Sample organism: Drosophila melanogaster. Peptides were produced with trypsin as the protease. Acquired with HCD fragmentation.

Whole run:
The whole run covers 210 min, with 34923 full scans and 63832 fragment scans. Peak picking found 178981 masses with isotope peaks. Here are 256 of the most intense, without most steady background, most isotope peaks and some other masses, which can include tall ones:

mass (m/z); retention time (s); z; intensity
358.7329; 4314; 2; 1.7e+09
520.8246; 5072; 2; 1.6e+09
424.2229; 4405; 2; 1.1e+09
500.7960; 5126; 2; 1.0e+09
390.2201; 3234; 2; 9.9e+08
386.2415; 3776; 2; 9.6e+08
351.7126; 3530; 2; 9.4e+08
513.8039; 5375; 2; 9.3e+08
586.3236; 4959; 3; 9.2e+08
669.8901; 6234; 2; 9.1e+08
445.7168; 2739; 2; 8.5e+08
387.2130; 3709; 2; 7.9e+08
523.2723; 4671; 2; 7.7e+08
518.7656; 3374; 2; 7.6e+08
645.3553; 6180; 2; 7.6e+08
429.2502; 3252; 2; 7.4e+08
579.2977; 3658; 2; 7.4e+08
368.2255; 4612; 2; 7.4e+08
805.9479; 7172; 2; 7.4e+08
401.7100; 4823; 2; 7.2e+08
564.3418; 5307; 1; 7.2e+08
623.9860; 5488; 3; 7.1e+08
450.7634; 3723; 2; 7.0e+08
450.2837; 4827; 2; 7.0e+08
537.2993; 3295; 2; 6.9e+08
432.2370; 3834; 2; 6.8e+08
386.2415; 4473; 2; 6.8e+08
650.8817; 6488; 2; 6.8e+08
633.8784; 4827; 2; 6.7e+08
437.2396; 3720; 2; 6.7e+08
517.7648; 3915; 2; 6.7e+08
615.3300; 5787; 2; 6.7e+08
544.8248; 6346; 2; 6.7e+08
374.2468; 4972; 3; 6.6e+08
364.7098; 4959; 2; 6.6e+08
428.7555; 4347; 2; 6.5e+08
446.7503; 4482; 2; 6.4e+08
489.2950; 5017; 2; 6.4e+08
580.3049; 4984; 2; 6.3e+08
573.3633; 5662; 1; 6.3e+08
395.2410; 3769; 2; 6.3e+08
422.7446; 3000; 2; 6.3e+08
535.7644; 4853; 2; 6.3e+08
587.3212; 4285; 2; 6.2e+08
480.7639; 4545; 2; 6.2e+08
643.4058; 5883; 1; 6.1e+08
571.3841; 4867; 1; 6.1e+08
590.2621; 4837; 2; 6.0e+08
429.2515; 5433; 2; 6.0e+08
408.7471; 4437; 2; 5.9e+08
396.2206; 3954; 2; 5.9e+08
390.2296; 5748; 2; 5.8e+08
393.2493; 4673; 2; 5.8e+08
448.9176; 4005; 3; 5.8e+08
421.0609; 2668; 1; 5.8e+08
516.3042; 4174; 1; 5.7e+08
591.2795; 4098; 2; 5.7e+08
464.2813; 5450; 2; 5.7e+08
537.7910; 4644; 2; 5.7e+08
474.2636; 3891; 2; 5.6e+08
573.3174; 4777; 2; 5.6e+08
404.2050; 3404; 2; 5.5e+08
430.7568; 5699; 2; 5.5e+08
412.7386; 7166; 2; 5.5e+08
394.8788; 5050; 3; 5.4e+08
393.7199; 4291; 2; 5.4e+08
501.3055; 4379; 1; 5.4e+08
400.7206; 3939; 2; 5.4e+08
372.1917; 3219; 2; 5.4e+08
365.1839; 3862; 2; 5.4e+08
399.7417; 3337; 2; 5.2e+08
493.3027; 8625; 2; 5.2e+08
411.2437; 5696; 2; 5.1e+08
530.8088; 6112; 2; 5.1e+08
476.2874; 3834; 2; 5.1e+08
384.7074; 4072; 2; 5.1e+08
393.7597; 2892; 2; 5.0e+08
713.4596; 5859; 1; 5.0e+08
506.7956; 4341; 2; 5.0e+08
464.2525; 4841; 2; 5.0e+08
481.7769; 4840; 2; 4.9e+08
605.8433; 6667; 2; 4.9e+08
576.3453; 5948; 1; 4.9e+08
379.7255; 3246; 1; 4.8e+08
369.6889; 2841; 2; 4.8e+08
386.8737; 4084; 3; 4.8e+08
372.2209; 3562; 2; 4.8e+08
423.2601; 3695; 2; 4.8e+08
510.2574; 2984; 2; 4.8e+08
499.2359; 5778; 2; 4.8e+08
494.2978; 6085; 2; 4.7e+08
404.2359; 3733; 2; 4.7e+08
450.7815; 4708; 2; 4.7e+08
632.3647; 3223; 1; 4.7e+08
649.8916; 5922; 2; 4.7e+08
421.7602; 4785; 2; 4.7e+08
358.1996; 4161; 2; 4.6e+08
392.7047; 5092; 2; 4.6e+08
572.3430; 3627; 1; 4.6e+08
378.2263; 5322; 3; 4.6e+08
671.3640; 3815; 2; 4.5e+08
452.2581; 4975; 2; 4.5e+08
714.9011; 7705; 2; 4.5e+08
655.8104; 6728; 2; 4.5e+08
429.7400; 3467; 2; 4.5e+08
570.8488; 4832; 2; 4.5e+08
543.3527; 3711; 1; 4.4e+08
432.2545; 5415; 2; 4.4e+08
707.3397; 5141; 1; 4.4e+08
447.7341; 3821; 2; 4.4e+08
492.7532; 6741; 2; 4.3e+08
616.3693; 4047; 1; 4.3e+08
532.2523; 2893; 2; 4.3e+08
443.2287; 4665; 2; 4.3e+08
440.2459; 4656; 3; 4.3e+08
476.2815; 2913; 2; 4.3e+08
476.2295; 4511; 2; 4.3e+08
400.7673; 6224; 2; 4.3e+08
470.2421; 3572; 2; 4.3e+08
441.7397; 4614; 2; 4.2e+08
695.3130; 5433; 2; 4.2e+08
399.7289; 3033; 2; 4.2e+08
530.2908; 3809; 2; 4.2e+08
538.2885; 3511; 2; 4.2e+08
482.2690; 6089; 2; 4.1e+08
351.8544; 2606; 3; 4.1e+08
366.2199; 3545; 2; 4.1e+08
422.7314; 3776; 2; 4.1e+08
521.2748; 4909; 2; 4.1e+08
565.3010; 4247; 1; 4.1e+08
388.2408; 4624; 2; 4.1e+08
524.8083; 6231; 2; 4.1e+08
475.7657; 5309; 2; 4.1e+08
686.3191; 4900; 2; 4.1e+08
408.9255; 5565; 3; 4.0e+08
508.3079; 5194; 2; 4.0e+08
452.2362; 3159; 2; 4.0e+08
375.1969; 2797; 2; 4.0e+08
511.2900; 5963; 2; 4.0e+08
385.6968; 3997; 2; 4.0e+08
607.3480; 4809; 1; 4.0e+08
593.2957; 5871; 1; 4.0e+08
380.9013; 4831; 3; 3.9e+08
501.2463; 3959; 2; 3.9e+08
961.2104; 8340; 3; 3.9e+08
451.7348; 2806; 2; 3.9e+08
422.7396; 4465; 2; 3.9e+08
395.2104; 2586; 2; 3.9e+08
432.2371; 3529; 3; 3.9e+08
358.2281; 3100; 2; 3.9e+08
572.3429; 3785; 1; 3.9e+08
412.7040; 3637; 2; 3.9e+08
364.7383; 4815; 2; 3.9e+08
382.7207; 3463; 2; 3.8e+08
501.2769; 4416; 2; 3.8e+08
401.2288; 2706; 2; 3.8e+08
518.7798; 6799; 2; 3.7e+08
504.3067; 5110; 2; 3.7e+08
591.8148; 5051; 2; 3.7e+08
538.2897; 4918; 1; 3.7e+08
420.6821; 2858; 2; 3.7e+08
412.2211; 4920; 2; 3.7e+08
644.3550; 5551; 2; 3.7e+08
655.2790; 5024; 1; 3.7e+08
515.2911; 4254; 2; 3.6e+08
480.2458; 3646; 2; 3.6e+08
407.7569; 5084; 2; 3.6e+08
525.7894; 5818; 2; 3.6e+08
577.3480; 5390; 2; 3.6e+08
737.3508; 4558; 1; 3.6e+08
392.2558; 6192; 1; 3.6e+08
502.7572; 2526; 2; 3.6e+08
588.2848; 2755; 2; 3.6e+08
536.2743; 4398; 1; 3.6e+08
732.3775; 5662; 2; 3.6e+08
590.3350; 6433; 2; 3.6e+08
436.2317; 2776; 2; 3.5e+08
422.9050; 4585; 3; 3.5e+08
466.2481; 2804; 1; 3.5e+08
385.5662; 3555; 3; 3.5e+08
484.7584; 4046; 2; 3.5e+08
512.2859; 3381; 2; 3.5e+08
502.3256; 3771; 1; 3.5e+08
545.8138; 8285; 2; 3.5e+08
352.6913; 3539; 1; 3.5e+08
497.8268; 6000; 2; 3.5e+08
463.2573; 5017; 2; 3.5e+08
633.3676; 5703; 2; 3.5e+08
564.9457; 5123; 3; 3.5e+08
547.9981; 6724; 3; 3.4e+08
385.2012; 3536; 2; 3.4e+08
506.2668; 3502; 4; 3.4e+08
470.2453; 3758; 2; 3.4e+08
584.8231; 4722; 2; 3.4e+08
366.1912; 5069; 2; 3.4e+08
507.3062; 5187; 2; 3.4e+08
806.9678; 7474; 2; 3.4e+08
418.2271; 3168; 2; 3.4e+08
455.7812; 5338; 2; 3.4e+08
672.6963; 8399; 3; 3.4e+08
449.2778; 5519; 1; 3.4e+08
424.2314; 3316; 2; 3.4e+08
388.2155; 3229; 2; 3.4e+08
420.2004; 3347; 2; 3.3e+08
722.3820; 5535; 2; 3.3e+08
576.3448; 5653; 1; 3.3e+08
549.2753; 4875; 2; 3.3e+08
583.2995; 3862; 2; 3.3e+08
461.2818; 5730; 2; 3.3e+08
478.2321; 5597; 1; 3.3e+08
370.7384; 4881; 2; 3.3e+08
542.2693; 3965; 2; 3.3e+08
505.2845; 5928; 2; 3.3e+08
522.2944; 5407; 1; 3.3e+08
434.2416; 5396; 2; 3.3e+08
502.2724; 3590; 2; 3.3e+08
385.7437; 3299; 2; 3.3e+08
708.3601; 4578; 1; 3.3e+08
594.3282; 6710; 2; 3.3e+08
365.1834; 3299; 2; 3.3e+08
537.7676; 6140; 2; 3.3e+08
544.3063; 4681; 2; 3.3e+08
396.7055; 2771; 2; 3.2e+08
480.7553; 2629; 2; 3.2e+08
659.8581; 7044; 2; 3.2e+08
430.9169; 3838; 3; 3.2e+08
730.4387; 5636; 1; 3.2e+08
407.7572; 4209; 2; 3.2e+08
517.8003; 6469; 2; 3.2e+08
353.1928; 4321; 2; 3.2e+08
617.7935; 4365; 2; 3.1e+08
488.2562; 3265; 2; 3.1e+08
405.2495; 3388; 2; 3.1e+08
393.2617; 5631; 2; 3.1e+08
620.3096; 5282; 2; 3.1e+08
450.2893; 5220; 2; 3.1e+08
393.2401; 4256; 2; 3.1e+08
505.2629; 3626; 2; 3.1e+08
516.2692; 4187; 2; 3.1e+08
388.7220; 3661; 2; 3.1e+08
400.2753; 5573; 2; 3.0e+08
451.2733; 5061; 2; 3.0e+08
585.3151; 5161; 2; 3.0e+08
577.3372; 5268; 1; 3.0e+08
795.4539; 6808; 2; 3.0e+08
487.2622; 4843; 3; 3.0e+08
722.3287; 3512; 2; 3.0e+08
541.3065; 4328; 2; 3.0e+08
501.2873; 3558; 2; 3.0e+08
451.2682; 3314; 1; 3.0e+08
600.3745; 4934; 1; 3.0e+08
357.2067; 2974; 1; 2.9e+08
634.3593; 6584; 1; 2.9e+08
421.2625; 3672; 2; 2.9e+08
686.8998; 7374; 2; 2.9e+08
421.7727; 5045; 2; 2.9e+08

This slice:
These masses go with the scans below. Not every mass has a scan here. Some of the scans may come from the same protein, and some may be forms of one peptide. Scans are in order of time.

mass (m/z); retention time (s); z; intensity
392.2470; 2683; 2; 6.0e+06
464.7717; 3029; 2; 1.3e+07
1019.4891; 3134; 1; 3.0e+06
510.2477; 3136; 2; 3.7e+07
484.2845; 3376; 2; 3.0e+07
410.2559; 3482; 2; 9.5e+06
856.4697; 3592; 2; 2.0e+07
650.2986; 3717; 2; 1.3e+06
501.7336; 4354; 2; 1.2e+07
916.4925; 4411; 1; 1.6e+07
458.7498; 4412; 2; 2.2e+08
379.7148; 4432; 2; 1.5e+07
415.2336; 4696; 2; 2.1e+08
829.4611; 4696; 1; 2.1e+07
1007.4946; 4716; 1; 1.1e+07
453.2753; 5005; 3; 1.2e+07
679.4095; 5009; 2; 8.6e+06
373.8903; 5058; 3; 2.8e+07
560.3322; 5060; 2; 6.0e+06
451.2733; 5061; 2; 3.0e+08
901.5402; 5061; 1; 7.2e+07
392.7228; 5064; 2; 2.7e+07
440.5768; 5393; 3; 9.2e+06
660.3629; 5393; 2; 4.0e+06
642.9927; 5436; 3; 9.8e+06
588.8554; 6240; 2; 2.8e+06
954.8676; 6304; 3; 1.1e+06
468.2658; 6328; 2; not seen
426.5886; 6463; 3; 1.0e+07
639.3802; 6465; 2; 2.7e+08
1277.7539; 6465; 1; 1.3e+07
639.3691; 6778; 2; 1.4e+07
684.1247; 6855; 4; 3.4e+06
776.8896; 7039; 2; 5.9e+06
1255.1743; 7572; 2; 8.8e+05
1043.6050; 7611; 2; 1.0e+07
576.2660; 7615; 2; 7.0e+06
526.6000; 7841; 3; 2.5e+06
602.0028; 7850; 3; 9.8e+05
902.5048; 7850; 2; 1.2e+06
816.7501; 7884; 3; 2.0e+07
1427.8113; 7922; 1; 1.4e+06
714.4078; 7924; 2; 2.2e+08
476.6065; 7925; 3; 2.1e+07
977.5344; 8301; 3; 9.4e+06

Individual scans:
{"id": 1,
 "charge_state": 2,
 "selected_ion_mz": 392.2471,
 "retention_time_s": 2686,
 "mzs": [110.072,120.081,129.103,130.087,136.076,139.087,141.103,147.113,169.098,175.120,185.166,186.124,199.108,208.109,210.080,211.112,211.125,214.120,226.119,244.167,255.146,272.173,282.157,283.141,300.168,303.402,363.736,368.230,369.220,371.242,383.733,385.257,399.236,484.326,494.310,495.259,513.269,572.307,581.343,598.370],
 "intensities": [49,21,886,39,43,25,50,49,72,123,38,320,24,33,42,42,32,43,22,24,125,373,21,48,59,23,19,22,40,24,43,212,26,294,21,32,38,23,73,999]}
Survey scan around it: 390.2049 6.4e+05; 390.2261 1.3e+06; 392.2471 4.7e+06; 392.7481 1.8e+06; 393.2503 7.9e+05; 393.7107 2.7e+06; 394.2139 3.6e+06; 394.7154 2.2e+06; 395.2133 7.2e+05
Fragment ions: b2-NH3 (169.10) | y1 (175.12) | b2 (186.12) | int(NV) (214.12) | y2-NH3 (255.15) | y2 (272.17) | b3-H2O (282.16) | b3-NH3 (283.14) | b3 (300.17) | y6²⁺ (363.74) | y3-NH3 (368.23) | a4 (371.24) | p-NH3²⁺ (383.73) | y3 (385.26) | b4 (399.24) | y4 (484.33) | b5-H2O (494.31) | y5-NH3 (581.34) | y5 (598.37)
Top hit: GKNVLPR
Confidence: very strong

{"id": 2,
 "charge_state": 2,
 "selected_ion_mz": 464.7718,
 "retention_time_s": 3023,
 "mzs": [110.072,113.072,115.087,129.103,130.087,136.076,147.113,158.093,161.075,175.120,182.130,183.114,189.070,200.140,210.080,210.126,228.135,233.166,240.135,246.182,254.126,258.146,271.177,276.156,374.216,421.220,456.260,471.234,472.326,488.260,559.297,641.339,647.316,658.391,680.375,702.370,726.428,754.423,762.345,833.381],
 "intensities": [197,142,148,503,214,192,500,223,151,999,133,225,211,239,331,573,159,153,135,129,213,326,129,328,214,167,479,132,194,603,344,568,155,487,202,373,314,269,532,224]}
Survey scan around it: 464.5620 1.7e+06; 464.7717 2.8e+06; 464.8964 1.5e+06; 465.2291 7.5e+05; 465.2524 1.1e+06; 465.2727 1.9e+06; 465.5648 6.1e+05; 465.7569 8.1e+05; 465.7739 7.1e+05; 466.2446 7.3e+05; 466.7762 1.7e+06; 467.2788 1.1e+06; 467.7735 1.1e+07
Fragment ions: y1-NH3 (158.09) | y1 (175.12) | b2-NH3 (254.13) | y2-NH3 (271.18) | p-NH3²⁺ (456.26) | y4 (472.33) | b6 (641.34) | y6 (658.39) | a7 (726.43) | b7 (754.42)
Top hit: RNGEALIR
Confidence: moderate
Probable co-eluting peptide: YRTPEDAANAQR (3+), giving y3 (374.22) | b3 (421.22) | y4 (488.26) | y5 (559.30) | b5 (647.32) | b6 (762.35) | b7 (833.38)

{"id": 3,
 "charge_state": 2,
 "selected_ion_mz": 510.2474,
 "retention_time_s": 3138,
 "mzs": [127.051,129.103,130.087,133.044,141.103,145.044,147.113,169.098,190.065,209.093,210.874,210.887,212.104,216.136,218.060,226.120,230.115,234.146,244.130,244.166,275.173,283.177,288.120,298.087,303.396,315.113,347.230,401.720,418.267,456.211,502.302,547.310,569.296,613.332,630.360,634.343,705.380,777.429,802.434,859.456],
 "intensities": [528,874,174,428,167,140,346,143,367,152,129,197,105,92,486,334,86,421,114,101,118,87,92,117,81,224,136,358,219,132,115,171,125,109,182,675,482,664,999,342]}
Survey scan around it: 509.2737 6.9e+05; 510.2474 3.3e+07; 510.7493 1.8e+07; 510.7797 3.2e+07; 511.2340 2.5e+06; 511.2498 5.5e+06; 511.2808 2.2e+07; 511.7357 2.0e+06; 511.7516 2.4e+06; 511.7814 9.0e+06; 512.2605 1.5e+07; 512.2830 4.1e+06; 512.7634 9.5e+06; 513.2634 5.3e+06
Fragment ions: y1-H2O (129.10) | y1-NH3 (130.09) | a1 (133.04) | int(PA-CO) (141.10) | y1 (147.11) | int(PA) (169.10) | a2 (190.07) | y2-H2O (216.14) | b2 (218.06) | int(GPA) (226.12) | y2 (234.15) | int(ASE) (288.12) | b3 (315.11) | y3 (347.23) | y8²⁺ (401.72) | y4 (418.27) | int(PASEA) (456.21) | y5 (547.31) | int(PASEAL) (569.30) | y6 (634.34) | y7 (705.38) | y8 (802.43) | y9 (859.46)
Top hit: C(+57.02)GPASEALSK
Confidence: very strong
Probable co-eluting peptide: DKFQNIGAK (2+), giving b2 (244.13) | y3 (275.17) | y5 (502.30) | y6 (630.36) | y7 (777.43)

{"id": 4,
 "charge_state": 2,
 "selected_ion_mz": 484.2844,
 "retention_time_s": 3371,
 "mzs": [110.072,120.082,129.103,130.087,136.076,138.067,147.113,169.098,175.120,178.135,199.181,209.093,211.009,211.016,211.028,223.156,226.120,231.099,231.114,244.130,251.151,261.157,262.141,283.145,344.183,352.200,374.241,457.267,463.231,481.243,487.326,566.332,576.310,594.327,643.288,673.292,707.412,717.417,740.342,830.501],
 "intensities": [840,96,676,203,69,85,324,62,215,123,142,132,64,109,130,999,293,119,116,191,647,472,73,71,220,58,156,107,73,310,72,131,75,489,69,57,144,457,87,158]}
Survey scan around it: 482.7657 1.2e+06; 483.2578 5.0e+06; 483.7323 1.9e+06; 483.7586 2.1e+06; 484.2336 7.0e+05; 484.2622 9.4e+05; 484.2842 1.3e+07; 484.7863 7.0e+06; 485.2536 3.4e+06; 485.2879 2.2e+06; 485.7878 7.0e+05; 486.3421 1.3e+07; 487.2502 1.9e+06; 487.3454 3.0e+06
Fragment ions: Imm-H (110.07) | y1-H2O (129.10) | y1-NH3 (130.09) | y1 (147.11) | a2 (223.16) | int(TE) (231.10) | y2-NH3 (244.13) | b2 (251.15) | y2 (261.16) | int(ITE) (344.18) | b3 (352.20) | y3 (374.24) | int(ITEI) (457.27) | b4-H2O (463.23) | b4 (481.24) | y4 (487.33) | a5 (566.33) | b5-H2O (576.31) | b5 (594.33) | b6 (707.41) | y6 (717.42) | y7 (830.50)
Top hit: HITEIINK
Confidence: very strong

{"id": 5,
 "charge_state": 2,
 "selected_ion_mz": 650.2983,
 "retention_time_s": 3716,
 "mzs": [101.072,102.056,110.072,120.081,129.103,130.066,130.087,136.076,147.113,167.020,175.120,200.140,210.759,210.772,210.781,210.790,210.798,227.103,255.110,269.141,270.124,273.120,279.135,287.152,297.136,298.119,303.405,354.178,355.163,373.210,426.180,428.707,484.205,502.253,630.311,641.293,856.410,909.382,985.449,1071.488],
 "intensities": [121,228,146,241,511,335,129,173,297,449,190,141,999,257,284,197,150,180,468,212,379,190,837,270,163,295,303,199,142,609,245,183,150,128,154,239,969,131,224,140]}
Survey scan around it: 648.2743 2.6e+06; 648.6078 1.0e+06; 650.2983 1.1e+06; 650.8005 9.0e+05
Fragment ions: a1 (101.07) | Imm-E (102.06) | y1-H2O (129.10) | y1-NH3 (130.09) | y1 (147.11) | a2 (287.15) | b2-H2O (297.14) | b2-NH3 (298.12) | int(PEQ) (355.16) | y3 (373.21) | b3-H2O (426.18) | y7²⁺ (428.71) | int(EPEQ) (484.21) | y4 (502.25) | y5 (630.31) | p-H2O²⁺ (641.29) | y7 (856.41) | b7-H2O (909.38) | y8 (985.45)
Top hit: QWEPEQEPEK
Confidence: very strong

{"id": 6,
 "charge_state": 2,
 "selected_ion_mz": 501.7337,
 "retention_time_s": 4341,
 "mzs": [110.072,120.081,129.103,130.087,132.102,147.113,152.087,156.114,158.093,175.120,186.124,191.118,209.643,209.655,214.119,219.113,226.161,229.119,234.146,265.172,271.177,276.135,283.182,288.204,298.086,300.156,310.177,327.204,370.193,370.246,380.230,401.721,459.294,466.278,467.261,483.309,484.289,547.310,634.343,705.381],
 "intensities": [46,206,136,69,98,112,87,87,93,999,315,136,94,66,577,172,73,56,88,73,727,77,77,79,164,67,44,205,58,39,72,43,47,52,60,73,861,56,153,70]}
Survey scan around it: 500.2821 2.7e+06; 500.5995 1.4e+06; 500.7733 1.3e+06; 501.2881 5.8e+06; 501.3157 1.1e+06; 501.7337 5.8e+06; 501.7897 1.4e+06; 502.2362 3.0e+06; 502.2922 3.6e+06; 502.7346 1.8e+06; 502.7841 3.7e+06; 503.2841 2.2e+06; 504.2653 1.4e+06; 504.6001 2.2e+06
Fragment ions: y1-H2O (129.10) | y1-NH3 (130.09) | y1 (147.11) | y2 (234.15) | b3 (298.09) | y8²⁺ (401.72) | y5 (547.31) | y6 (634.34) | y7 (705.38)
Top hit: C(+39.99)GPASEALSK
Confidence: weak

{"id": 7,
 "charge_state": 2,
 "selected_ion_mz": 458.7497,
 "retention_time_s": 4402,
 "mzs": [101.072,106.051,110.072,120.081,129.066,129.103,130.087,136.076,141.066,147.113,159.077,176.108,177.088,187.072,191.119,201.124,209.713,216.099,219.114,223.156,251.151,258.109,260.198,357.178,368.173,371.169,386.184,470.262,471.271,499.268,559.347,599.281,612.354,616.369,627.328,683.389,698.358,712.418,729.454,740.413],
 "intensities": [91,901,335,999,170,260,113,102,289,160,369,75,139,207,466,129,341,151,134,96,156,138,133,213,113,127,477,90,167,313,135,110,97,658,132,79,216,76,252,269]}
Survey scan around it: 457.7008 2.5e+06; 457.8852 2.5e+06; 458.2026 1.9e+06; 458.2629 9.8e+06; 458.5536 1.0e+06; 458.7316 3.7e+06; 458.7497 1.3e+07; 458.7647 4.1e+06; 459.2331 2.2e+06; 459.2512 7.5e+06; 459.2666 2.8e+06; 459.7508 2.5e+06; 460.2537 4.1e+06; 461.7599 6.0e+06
Fragment ions: int(AG-CO) (101.07) | y1 (106.05) | Imm-H (110.07) | Imm-F (120.08) | int(AG) (129.07) | y2-H2O (159.08) | y2 (177.09) | y3-H2O (216.10) | int(HI-CO) (223.16) | int(HI) (251.15) | b3-H2O (368.17) | b3 (386.18) | a4 (471.27) | b4 (499.27) | b5 (612.35) | b6 (683.39) | a7 (712.42) | b7 (740.41)
Top hit: FTHILAGAS
Confidence: very strong

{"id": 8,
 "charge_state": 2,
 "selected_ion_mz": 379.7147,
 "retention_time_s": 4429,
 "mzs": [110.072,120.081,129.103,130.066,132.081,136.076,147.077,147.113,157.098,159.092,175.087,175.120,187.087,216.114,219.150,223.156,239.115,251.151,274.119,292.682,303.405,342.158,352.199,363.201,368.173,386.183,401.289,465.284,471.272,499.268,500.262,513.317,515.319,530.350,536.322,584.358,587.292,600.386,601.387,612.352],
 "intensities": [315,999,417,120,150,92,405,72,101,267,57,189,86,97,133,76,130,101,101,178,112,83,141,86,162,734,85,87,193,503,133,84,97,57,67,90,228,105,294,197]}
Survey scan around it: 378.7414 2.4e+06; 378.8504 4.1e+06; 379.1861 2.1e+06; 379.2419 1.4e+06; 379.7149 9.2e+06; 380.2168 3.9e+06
Against scan 7, this peptide measures about 158.07 Da lighter. The peaks in common include that scan's b3, b4 and b5.
Fragment ions: Imm-H (110.07) | Imm-F (120.08) | y2 (147.08) | int(HI-CO) (223.16) | int(TH) (239.12) | int(HI) (251.15) | int(THI) (352.20) | b3-H2O (368.17) | b3 (386.18) | int(THIL) (465.28) | a4 (471.27) | b4 (499.27) | a5 (584.36) | b5 (612.35)
Top hit: FTHILAG
Confidence: moderate

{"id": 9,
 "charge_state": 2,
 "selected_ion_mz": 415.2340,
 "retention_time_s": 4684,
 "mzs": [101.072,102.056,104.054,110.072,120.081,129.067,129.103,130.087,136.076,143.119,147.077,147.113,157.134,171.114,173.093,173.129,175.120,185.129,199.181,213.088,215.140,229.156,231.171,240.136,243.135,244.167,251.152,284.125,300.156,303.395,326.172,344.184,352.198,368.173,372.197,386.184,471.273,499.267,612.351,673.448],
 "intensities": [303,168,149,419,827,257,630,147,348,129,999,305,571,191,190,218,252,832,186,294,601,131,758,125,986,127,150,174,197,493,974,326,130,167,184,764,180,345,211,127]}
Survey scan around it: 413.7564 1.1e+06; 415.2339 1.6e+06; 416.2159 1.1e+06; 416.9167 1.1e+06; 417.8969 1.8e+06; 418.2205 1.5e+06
Against scan 7, the neutral mass is about 87.03 Da lighter. Recurring here: that scan's b3, b4 and b5.
Fragment ions: Imm-H (110.07) | Imm-F (120.08) | y2-H2O (129.07) | y2 (147.08) | int(THI) (352.20) | b3-H2O (368.17) | b3 (386.18) | a4 (471.27) | b4 (499.27) | b5 (612.35)
Top hit: FTHILAGA
Confidence: strong

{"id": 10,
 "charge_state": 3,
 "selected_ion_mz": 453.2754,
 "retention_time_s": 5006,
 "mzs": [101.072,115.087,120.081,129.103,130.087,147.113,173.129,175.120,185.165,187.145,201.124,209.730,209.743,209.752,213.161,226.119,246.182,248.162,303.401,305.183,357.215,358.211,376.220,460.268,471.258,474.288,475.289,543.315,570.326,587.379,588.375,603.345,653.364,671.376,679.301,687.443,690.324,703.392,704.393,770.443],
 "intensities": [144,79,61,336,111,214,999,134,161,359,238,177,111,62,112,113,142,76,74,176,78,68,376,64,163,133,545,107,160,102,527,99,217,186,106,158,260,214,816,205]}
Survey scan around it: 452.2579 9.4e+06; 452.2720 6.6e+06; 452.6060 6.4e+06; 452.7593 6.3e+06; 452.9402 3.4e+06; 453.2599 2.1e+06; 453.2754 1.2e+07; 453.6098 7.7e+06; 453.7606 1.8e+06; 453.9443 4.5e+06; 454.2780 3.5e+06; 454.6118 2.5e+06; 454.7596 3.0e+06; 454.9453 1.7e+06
Fragment ions: y1-H2O (129.10) | y1-NH3 (130.09) | y1 (147.11) | y2 (248.16) | y3 (305.18) | y4-H2O (358.21) | y4 (376.22) | b5 (471.26) | y5 (475.29) | b6 (570.33) | y6 (588.38) | b7-H2O (653.36) | b7 (671.38) | y7 (687.44) | b8 (770.44)
Top hit: KIGGDVTVLVAGTK
Confidence: very strong

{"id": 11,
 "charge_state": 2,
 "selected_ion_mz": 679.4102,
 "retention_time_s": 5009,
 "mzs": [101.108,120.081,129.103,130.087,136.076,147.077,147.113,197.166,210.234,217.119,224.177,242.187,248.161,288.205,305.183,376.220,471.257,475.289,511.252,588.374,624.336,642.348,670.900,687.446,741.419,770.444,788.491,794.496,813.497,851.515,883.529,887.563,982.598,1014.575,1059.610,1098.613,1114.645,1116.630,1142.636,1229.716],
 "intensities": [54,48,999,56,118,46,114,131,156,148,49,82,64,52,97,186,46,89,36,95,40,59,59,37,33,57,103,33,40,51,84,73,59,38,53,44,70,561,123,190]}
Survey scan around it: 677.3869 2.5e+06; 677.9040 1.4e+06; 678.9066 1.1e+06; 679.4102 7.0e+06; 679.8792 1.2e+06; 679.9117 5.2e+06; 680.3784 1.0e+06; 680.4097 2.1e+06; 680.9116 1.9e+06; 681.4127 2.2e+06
The same neutral mass as scan 10, in a different charge state and at about the same time. Recurring here: that scan's b8, y1, y2, y3, y4, y5, y6 and y7.
Fragment ions: a1 (101.11) | y1-H2O (129.10) | y1-NH3 (130.09) | y1 (147.11) | b2-H2O (224.18) | b2 (242.19) | y2 (248.16) | y3 (305.18) | y4 (376.22) | b5 (471.26) | y5 (475.29) | y6 (588.37) | p-NH3²⁺ (670.90) | y7 (687.45) | b8 (770.44) | y8 (788.49) | b9 (883.53) | y9 (887.56) | b10 (982.60) | y11 (1059.61) | y12-H2O (1098.61) | y12 (1116.63) | y13 (1229.72)
Top hit: KIGGDVTVLVAGTK
Confidence: very strong

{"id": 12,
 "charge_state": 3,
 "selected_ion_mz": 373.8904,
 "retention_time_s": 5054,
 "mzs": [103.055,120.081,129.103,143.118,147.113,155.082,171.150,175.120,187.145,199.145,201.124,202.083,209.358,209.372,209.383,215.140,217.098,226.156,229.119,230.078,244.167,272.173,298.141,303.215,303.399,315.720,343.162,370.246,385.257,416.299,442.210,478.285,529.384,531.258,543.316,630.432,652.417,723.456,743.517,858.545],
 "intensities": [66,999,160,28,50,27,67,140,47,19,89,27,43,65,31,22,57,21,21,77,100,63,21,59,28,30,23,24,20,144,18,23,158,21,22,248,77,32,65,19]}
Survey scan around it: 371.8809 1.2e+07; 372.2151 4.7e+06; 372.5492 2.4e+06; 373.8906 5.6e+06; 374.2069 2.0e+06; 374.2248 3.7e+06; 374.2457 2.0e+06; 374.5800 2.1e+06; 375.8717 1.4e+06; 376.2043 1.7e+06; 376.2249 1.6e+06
Fragment ions: Imm-F (120.08) | y1 (175.12) | int(LT-CO) (187.15) | int(DL-CO) (201.12) | int(ND-CO) (202.08) | int(LT) (215.14) | int(DL) (229.12) | int(ND) (230.08) | y2 (303.22) | y5²⁺ (315.72) | int(NDL) (343.16) | y3 (416.30) | y8-NH3²⁺ (478.29) | y4 (529.38) | y5 (630.43) | y6 (743.52) | y7 (858.55)
Top hit: FNDLTLIKR
Confidence: very strong

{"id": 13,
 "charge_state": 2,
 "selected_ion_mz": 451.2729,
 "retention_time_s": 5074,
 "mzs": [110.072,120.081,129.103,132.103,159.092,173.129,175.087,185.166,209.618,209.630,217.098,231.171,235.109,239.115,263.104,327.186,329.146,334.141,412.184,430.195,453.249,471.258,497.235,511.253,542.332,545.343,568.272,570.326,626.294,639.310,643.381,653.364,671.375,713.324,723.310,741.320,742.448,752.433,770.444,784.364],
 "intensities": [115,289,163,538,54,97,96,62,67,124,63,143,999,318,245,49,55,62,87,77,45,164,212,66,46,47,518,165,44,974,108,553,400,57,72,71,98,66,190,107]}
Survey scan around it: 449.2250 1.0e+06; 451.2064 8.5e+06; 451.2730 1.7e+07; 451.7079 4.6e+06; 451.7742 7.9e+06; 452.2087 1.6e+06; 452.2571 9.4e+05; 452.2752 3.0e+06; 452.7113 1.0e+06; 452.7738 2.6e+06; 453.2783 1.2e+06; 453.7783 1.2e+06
Against scan 10, this peptide measures about 456.27 Da lighter. Recurring here: that scan's b5, b6, b7 and b8. Moved by the same mass: that scan's y6 to 132.10 (y1 here), y7 to 231.17 (y2 here).
Fragment ions: y1 (132.10) | y2 (231.17) | b7-H2O²⁺ (327.19) | int(GGDV) (329.15) | b5-H2O (453.25) | b5 (471.26) | a6 (542.33) | b6 (570.33) | a7 (643.38) | b7-H2O (653.36) | b7 (671.38) | a8 (742.45) | b8-H2O (752.43) | b8 (770.44)
Top hit: KIGGDVTVL
Confidence: very strong

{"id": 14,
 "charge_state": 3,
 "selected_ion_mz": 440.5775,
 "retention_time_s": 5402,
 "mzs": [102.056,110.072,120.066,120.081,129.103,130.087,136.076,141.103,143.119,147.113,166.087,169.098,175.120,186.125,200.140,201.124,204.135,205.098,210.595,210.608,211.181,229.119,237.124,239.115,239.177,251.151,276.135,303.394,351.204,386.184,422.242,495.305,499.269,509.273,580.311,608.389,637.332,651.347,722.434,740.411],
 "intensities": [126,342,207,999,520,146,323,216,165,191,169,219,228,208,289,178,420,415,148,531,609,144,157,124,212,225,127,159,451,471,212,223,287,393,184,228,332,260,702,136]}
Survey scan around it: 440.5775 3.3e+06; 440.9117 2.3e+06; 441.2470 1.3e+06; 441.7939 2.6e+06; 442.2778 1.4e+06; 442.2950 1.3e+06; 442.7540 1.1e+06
Compared with scan 7, the neutral mass is about 403.23 Da heavier. Recurring here: that scan's b3, b4 and b7. Moved by the same mass: that scan's y1 to 509.27 (y5 here), y2 to 580.31 (y6 here).
Fragment ions: Imm-H (110.07) | Imm-F (120.08) | y1-H2O (129.10) | y1-NH3 (130.09) | y1 (147.11) | y2-H2O (186.13) | y2 (204.14) | int(AFG) (276.14) | y3 (351.20) | b3 (386.18) | y4 (422.24) | b4 (499.27) | y5 (509.27) | y6 (580.31) | y7 (637.33) | b7 (740.41)
Top hit: FTHILAGASAFGK
Confidence: very strong

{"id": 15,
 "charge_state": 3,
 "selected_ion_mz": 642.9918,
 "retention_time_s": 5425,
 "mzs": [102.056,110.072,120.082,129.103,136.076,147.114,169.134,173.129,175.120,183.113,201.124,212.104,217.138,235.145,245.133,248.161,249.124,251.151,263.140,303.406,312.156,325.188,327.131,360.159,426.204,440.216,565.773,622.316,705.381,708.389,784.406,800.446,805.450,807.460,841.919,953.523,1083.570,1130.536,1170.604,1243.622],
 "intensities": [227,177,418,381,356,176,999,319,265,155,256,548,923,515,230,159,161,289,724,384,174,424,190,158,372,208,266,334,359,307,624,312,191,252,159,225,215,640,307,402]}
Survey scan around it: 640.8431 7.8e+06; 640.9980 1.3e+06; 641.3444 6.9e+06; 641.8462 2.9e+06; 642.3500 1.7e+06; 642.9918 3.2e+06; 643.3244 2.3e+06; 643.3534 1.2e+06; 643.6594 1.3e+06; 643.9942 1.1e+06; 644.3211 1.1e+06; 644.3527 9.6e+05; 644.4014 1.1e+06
Fragment ions: no ion series assigned
Top hit: no confident match

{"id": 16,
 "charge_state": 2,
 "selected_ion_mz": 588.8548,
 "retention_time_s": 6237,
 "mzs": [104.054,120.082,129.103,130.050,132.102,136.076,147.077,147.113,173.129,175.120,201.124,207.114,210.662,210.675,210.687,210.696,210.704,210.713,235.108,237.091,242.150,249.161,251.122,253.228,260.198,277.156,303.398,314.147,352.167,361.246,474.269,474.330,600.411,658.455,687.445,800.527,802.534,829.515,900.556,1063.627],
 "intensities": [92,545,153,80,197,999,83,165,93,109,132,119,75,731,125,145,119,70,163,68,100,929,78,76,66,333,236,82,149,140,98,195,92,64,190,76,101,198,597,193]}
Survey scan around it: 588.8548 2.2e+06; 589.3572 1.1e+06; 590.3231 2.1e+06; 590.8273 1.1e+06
Fragment ions: y1-H2O (129.10) | Imm-Y (136.08) | y1 (147.11) | int(YA-CO) (207.11) | int(YA) (235.11) | a2 (249.16) | y2 (260.20) | b2 (277.16) | int(AGNA) (314.15) | y3 (361.25) | y4 (474.33) | y6 (658.46) | y8 (829.52) | y9 (900.56) | y10 (1063.63)
Top hit: IYAGNAILTLK
Confidence: very strong

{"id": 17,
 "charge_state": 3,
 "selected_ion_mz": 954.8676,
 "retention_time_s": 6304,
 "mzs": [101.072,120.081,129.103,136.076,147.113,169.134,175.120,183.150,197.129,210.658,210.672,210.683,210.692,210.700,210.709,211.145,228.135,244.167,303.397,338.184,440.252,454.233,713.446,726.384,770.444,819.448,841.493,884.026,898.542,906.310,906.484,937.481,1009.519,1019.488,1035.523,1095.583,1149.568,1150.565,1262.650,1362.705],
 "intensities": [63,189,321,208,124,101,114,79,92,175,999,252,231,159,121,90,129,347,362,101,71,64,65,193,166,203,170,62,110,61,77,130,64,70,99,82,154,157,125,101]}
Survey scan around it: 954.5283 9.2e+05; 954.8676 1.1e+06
Fragment ions: Imm-Q (101.07) | y1-H2O (129.10) | Imm-Y (136.08) | y1 (147.11) | y2 (244.17) | y4-NH3 (440.25) | b7 (770.44) | y7 (819.45) | b8 (898.54) | y8 (906.48) | y9 (1035.52) | y10 (1149.57) | y10+i (1150.57) | y11 (1262.65)
Top hit: KALNTELKPVYLEVINESPQHNVPK as its M+2 isotope
Confidence: strong

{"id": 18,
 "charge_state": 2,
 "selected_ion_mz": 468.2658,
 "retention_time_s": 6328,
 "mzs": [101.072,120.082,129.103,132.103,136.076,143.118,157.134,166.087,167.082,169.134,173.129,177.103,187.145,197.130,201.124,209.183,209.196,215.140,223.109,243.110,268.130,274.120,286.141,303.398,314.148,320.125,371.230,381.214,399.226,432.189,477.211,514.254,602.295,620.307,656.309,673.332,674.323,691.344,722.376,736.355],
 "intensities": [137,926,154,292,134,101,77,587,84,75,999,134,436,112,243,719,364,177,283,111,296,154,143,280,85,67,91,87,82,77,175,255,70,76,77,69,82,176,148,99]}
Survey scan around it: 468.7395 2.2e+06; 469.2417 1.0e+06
Fragment ions: y1 (132.10) | Imm-Y (136.08) | a2 (187.15) | b2-H2O (197.13) | b2 (215.14) | b6-H2O (602.30) | b6 (620.31) | b7-H2O (673.33) | b7-NH3 (674.32) | b7 (691.34)
Top hit: TIYAGNAIL
Confidence: very strong

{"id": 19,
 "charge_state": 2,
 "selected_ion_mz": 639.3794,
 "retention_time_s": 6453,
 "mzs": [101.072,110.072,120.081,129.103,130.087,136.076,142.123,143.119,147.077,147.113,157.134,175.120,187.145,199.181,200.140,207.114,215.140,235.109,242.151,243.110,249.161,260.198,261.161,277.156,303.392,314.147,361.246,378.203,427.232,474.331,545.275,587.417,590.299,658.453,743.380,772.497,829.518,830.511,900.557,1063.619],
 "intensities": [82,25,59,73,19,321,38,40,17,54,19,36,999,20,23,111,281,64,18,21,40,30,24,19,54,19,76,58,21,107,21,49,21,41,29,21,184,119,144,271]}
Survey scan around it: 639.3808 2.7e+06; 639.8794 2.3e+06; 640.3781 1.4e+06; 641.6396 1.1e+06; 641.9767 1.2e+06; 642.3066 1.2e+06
Relative to scan 16, the neutral mass is about 101.05 Da heavier. Recurring here: scan 16's y1, y2, y3, y4, y6, y8, y9 and y10. Moved by the same mass: that scan's b2 to 378.20 (b3 here).
Fragment ions: y1-H2O (129.10) | y1-NH3 (130.09) | Imm-Y (136.08) | y1 (147.11) | a2 (187.15) | int(YA-CO) (207.11) | b2 (215.14) | int(YA) (235.11) | int(AGN) (243.11) | int(IY-CO) (249.16) | y2 (260.20) | int(IY) (277.16) | int(AGNA) (314.15) | y3 (361.25) | b3 (378.20) | y4 (474.33) | y5 (587.42) | y6 (658.45) | y7 (772.50) | y8 (829.52) | y9 (900.56) | y10 (1063.62)
Top hit: TIYAGNAILTLK
Confidence: very strong

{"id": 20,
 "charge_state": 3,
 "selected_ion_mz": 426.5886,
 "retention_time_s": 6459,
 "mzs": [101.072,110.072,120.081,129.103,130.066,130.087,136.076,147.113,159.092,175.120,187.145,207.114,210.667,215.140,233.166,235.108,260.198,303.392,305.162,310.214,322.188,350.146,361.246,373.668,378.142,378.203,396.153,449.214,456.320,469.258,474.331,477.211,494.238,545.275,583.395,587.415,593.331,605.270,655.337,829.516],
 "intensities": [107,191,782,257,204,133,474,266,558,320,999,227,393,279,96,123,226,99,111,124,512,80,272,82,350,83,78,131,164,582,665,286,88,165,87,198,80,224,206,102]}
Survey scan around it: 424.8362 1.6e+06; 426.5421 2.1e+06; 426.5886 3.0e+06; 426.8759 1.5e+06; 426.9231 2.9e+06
The same neutral mass as scan 19, in a different charge state and at about the same time. The peaks in common include scan 19's b2, b3, y1, y2, y3, y4, y5 and y8.
Fragment ions: y1-H2O (129.10) | y1-NH3 (130.09) | Imm-Y (136.08) | y1 (147.11) | a2 (187.15) | b2 (215.14) | y2 (260.20) | y3 (361.25) | b3 (378.20) | y4-H2O (456.32) | y4 (474.33) | y5 (587.42) | y8 (829.52)
Top hit: TIYAGNAILTLK
Confidence: very strong

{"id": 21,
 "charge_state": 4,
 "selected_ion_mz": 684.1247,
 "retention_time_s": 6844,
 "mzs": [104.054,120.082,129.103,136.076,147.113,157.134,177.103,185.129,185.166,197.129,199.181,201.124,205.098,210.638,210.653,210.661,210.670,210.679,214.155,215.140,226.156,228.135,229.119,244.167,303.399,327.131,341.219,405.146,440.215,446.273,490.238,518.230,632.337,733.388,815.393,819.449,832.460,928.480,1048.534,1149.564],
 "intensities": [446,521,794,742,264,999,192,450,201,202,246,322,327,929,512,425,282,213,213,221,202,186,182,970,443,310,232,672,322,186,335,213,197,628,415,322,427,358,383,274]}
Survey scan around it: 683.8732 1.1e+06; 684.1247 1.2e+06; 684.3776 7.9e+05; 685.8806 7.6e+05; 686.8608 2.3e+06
Fragment ions: y1-H2O (129.10) | Imm-Y (136.08) | y1 (147.11) | a2 (157.13) | b2 (185.13) | y2-H2O (226.16) | y2 (244.17) | y7 (819.45) | y10 (1149.56)
Top hit: ALNTELKPVYLEVINESPQHNVPK as its M+1 isotope
Confidence: weak

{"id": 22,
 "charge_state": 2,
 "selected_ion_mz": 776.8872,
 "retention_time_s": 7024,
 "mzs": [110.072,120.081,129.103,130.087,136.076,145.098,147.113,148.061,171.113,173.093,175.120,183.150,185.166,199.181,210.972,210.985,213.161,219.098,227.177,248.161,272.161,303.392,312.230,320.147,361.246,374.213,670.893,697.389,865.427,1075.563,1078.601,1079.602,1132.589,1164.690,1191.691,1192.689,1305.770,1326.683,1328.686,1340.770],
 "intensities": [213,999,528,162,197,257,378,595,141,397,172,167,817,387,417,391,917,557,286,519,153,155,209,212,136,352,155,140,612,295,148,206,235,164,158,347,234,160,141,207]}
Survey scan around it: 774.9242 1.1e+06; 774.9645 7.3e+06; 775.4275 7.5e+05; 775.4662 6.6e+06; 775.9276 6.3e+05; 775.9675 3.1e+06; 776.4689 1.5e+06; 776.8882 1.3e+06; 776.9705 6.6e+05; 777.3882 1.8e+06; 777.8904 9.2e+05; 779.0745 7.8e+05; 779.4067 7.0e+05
Fragment ions: Imm-F (120.08) | y1 (148.06) | a2 (185.17) | b2 (213.16) | y2 (219.10) | b3 (312.23) | y3 (320.15) | b7 (697.39)
Top hit: VLVAENAAFNGFTAE
Confidence: strong

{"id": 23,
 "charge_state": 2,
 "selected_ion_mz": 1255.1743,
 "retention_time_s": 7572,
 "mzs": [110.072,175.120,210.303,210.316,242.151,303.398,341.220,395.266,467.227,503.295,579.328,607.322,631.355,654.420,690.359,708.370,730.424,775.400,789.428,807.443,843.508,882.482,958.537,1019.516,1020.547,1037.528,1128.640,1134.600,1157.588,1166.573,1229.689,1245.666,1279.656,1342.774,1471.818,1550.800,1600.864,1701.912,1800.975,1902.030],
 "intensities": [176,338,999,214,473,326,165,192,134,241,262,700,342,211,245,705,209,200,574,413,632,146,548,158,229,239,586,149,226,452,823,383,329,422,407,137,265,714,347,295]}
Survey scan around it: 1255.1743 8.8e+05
Fragment ions: no ion series assigned
Top hit: no confident match

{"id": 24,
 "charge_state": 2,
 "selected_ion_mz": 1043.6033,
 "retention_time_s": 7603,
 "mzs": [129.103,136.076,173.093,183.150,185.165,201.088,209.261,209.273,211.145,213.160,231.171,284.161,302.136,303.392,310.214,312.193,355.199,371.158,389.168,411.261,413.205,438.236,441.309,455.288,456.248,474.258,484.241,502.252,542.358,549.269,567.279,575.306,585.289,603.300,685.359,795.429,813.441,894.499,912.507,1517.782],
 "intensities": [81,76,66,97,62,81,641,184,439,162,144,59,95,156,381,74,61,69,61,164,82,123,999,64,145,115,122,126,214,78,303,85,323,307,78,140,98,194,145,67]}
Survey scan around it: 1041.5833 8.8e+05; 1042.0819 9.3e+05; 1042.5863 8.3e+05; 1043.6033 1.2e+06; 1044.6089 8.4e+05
Fragment ions: y4-H2O (549.27) | y4 (567.28) | y7 (894.50)
Top hit: ITTVAKPVGLDPITLLQER with a sodium ion in place of a proton (+21.982 Da) (unlocalised)
Confidence: very weak

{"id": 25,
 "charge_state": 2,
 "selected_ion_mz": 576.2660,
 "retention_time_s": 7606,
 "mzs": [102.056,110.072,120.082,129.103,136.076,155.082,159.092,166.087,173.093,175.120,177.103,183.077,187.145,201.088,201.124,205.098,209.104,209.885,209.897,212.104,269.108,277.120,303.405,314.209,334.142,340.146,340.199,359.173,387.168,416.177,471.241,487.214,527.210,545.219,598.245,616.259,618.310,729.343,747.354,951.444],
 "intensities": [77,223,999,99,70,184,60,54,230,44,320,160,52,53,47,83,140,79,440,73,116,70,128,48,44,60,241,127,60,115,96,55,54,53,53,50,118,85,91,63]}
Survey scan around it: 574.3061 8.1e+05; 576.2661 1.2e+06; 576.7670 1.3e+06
Fragment ions: a1 (102.06) | Imm-H (110.07) | Imm-F (120.08) | a2 (173.09) | int(GF-CO) (177.10) | b2-H2O (183.08) | b2 (201.09) | int(GF) (205.10) | int(HA) (209.10) | int(MH) (269.11) | int(FE) (277.12) | int(GFE) (334.14) | int(MHA) (340.15) | y3 (340.20) | b4-H2O (387.17) | int(FMH) (416.18) | y4 (471.24) | int(FMHA) (487.21) | int(EFMH) (545.22) | y5 (618.31) | y6-H2O (729.34) | y6 (747.35) | y8 (951.44)
Top hit: EAGFEFMHAL
Confidence: very strong

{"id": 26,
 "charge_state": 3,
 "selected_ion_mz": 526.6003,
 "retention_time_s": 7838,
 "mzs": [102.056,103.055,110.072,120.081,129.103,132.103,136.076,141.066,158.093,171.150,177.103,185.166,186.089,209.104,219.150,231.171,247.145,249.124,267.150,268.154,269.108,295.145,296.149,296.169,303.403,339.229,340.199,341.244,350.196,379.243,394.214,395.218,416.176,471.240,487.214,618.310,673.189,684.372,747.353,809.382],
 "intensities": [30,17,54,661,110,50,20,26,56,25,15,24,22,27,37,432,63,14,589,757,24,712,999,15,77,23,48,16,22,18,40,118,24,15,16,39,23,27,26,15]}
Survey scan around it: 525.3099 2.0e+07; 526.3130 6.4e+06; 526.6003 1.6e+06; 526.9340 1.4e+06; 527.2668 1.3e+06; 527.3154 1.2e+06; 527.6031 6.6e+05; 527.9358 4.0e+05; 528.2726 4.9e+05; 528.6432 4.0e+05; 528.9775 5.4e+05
Compared with scan 25, the neutral mass is about 426.26 Da heavier. The peaks in common include scan 25's y3, y4, y5 and y6.
Fragment ions: Imm-E (102.06) | Imm-H (110.07) | Imm-F (120.08) | y1 (132.10) | a2 (158.09) | b2 (186.09) | y3 (340.20) | y4 (471.24) | y5 (618.31) | b7 (684.37) | y6 (747.35)
Top hit: NALKEAGFEFMHAL
Confidence: strong

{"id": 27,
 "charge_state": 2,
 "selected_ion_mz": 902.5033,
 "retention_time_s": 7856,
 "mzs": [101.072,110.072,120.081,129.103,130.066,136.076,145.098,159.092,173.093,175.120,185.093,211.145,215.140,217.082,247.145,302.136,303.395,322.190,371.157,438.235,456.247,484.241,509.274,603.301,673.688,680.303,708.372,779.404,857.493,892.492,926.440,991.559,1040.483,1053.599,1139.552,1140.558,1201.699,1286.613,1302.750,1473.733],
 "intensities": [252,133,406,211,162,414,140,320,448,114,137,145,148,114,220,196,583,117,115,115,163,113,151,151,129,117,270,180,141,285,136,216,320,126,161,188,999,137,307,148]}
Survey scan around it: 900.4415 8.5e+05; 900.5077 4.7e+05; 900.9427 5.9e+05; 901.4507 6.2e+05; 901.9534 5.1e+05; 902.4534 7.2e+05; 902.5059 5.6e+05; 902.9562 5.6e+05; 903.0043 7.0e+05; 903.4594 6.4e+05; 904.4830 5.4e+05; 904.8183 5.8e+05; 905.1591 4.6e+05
Fragment ions: Imm-Q (101.07) | Imm-F (120.08) | y1-H2O (129.10) | a2 (145.10) | b2 (173.09) | int(PL) (211.15) | int(LT) (215.14) | int(ES) (217.08) | b3 (302.14) | b4-H2O (371.16) | y8-NH3²⁺ (438.24) | b5-H2O (484.24) | y4 (509.27) | b6 (603.30) | y6 (708.37) | y7 (779.40) | y8 (892.49) | y9 (991.56) | y11 (1201.70) | y12 (1302.75)
Top hit: TAESLTPLVLAAQSQFK
Confidence: very strong

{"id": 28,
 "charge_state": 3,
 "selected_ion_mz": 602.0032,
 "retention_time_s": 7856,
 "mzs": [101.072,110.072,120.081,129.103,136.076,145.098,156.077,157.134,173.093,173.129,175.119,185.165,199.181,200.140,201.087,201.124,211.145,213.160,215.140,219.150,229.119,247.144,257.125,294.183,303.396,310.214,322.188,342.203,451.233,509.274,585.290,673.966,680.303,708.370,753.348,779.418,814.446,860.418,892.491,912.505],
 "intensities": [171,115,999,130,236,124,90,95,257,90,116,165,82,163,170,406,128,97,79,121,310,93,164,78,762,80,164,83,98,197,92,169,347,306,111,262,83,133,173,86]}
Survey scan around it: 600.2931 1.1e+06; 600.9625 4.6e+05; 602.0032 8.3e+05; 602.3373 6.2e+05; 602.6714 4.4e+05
The same neutral mass as scan 27, in a different charge state and at about the same time. The peaks in common include scan 27's b2, y4, y6 and y8.
Fragment ions: Imm-Q (101.07) | Imm-F (120.08) | y1-H2O (129.10) | a2 (145.10) | b2 (173.09) | y2 (294.18) | int(PLV) (310.21) | y4 (509.27) | b6-H2O (585.29) | y6 (708.37) | y8 (892.49) | b9 (912.51)
Top hit: TAESLTPLVLAAQSQFK
Confidence: strong

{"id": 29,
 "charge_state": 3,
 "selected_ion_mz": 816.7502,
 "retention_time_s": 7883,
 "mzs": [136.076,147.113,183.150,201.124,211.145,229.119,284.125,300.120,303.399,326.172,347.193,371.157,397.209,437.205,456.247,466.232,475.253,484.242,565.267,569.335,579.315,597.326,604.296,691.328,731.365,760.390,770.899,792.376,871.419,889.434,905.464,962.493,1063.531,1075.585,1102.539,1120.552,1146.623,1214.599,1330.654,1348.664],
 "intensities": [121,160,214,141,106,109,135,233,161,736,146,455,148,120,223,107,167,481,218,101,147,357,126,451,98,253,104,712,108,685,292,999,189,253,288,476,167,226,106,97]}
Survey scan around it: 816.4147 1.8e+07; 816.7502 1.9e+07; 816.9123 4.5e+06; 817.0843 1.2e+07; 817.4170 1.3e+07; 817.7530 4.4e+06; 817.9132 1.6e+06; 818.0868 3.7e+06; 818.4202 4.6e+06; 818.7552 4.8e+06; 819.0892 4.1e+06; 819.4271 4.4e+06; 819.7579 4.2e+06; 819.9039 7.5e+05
Fragment ions: no ion series assigned
Top hit: not identified

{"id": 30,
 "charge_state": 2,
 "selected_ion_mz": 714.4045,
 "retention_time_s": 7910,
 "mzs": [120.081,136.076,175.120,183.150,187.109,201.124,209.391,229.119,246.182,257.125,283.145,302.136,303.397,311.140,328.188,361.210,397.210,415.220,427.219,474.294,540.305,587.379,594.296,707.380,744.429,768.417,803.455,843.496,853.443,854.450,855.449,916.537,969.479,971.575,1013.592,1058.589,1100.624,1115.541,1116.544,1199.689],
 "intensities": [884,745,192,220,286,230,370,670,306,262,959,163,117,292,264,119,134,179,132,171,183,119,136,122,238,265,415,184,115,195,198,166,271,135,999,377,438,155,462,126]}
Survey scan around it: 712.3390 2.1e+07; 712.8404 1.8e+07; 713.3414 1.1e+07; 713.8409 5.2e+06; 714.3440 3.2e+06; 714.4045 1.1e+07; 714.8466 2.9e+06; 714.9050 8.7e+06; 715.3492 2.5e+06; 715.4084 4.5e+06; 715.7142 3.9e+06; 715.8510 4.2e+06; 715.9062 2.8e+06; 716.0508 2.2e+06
Fragment ions: a2 (201.12) | b2 (229.12) | y2 (246.18) | int(DVS) (302.14) | b3 (328.19) | y3 (361.21) | b4-H2O (397.21) | b4 (415.22) | int(PISE) (427.22) | y4 (474.29) | int(PISEI) (540.31) | y5 (587.38) | y7 (803.46) | y8 (916.54) | y9 (1013.59) | y10 (1100.62) | y11 (1199.69)
Top hit: LDVSPISEIIDVK
Confidence: very strong

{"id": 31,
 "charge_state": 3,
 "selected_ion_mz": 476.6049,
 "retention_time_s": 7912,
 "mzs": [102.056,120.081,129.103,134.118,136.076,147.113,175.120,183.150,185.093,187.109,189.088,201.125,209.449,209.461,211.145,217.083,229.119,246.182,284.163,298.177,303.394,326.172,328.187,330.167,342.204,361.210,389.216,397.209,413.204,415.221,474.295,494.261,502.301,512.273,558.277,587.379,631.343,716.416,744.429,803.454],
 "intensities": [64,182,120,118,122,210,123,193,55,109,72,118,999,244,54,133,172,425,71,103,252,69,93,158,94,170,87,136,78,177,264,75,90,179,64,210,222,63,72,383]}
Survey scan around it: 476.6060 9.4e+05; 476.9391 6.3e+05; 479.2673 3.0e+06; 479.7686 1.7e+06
The same neutral mass as scan 30, in a different charge state and at about the same time. Recurring here: that scan's b2, b3, b4, y2, y3, y4, y5 and y7.
Fragment ions: Imm-E (102.06) | y1-H2O (129.10) | y1 (147.11) | int(PI-CO) (183.15) | int(SP) (185.09) | int(VS) (187.11) | int(SE-CO) (189.09) | a2 (201.13) | int(PI) (211.15) | int(SE) (217.08) | b2 (229.12) | y2 (246.18) | int(VSP) (284.16) | int(SPI) (298.18) | b3 (328.19) | int(ISE) (330.17) | int(IID) (342.20) | y3 (361.21) | b4-H2O (397.21) | b4 (415.22) | y4 (474.30) | b5-H2O (494.26) | b5 (512.27) | y5 (587.38) | y6 (716.42) | y7 (803.45)
Top hit: LDVSPISEIIDVK
Confidence: very strong

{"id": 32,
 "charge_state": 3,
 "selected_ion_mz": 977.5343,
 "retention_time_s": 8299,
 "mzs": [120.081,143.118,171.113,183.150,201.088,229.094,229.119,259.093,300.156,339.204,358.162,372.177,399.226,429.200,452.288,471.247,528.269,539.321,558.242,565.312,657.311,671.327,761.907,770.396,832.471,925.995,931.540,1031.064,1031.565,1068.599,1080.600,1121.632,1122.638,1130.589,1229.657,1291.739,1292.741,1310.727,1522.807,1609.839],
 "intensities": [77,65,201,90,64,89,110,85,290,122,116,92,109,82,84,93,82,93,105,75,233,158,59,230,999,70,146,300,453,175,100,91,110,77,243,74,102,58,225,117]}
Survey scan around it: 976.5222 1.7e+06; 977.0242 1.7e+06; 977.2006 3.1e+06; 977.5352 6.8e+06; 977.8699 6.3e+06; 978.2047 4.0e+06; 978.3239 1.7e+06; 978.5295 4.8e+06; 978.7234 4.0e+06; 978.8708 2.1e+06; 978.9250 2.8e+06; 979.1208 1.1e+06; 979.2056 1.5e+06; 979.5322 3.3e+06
Fragment ions: b17²⁺ (926.00) | b19²⁺ (1031.06) | b19²⁺+i (1031.57) | b15 (1609.84)
Top hit: SLSLHDTEIKLVTDGQLPLRQC(+57.02)LHR as its M+1 isotope
Confidence: very weak

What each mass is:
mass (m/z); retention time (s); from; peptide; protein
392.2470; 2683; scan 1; GKNVLPR; wal
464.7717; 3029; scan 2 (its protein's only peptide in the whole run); RNGEALIR (uncertain); fus, if the peptide is right (rests on one peptide)
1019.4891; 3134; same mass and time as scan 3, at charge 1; C(+57.02)GPASEALSK; wal
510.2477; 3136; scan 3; C(+57.02)GPASEALSK; wal
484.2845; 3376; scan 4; HITEIINK; IP04554p (Q4QPU9)
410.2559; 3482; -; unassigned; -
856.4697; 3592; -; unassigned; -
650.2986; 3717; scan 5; QWEPEQEPEK; BolA-like protein DDB_G0274169 (Q9VC53)
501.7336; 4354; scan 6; C(+39.99)GPASEALSK (only a guess); wal, if the peptide is right
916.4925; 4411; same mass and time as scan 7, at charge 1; FTHILAGAS; wal
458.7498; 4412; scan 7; FTHILAGAS; wal
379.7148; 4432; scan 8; FTHILAG (uncertain); wal, if the peptide is right
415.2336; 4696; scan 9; FTHILAGA; wal
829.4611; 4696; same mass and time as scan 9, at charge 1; FTHILAGA; wal
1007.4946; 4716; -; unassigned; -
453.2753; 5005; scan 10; KIGGDVTVLVAGTK; wal
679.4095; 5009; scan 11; KIGGDVTVLVAGTK; wal
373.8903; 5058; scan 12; FNDLTLIKR; BolA-like protein DDB_G0274169 (Q9VC53)
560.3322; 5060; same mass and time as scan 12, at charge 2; FNDLTLIKR; BolA-like protein DDB_G0274169 (Q9VC53)
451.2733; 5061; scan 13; KIGGDVTVL; wal
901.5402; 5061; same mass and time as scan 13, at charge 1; KIGGDVTVL; wal
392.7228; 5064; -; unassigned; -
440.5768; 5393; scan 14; FTHILAGASAFGK; wal
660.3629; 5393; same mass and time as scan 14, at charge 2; FTHILAGASAFGK; wal
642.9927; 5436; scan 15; unassigned; -
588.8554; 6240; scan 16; IYAGNAILTLK; wal
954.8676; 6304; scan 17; KALNTELKPVYLEVINESPQHNVPK as its M+2 isotope; BolA-like protein DDB_G0274169 (Q9VC53)
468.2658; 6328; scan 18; TIYAGNAIL; wal
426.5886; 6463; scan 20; TIYAGNAILTLK; wal
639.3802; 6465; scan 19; TIYAGNAILTLK; wal
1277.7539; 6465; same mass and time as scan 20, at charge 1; TIYAGNAILTLK; wal
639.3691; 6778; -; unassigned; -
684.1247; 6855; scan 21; ALNTELKPVYLEVINESPQHNVPK as its M+1 isotope (uncertain); BolA-like protein DDB_G0274169 (Q9VC53), if the peptide is right
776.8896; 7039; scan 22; VLVAENAAFNGFTAE; wal
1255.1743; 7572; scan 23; unassigned; -
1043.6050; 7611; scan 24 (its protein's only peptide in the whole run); ITTVAKPVGLDPITLLQER with a sodium ion in place of a proton (+21.982 Da) (unlocalised) (only a guess); brm, if the peptide is right (rests on one peptide)
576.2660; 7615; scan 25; EAGFEFMHAL; BolA-like protein DDB_G0274169 (Q9VC53)
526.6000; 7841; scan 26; NALKEAGFEFMHAL; BolA-like protein DDB_G0274169 (Q9VC53)
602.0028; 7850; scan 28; TAESLTPLVLAAQSQFK; wal
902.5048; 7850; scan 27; TAESLTPLVLAAQSQFK; wal
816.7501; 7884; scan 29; unassigned; -
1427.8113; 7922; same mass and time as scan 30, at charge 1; LDVSPISEIIDVK; wal
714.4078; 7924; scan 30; LDVSPISEIIDVK; wal
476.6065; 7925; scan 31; LDVSPISEIIDVK; wal
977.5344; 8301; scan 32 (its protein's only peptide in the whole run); SLSLHDTEIKLVTDGQLPLRQC(+57.02)LHR as its M+1 isotope (only a guess); fus, if the peptide is right (rests on one peptide)

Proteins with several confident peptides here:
- Scans 1, 3, 7, 9, 10, 11, 13, 14, 16, 18, 19, 20, 22, 27, 28, 30 and 31: 13 peptides of LD07532p (wal, Q7KLW5). These scans cover residues 55-78, 85-131, 136-148 and 156-167 of its 340 residues. Scans 6 and 8 may belong here too.
- Scans 5, 12, 17, 25 and 26: 5 peptides of BolA-like protein DDB_G0274169 (CG13621, Q9VC53). These scans cover residues 52-76, 91-99, 109-122 and 131-140 of its 150 residues. Scan 21 may belong here too.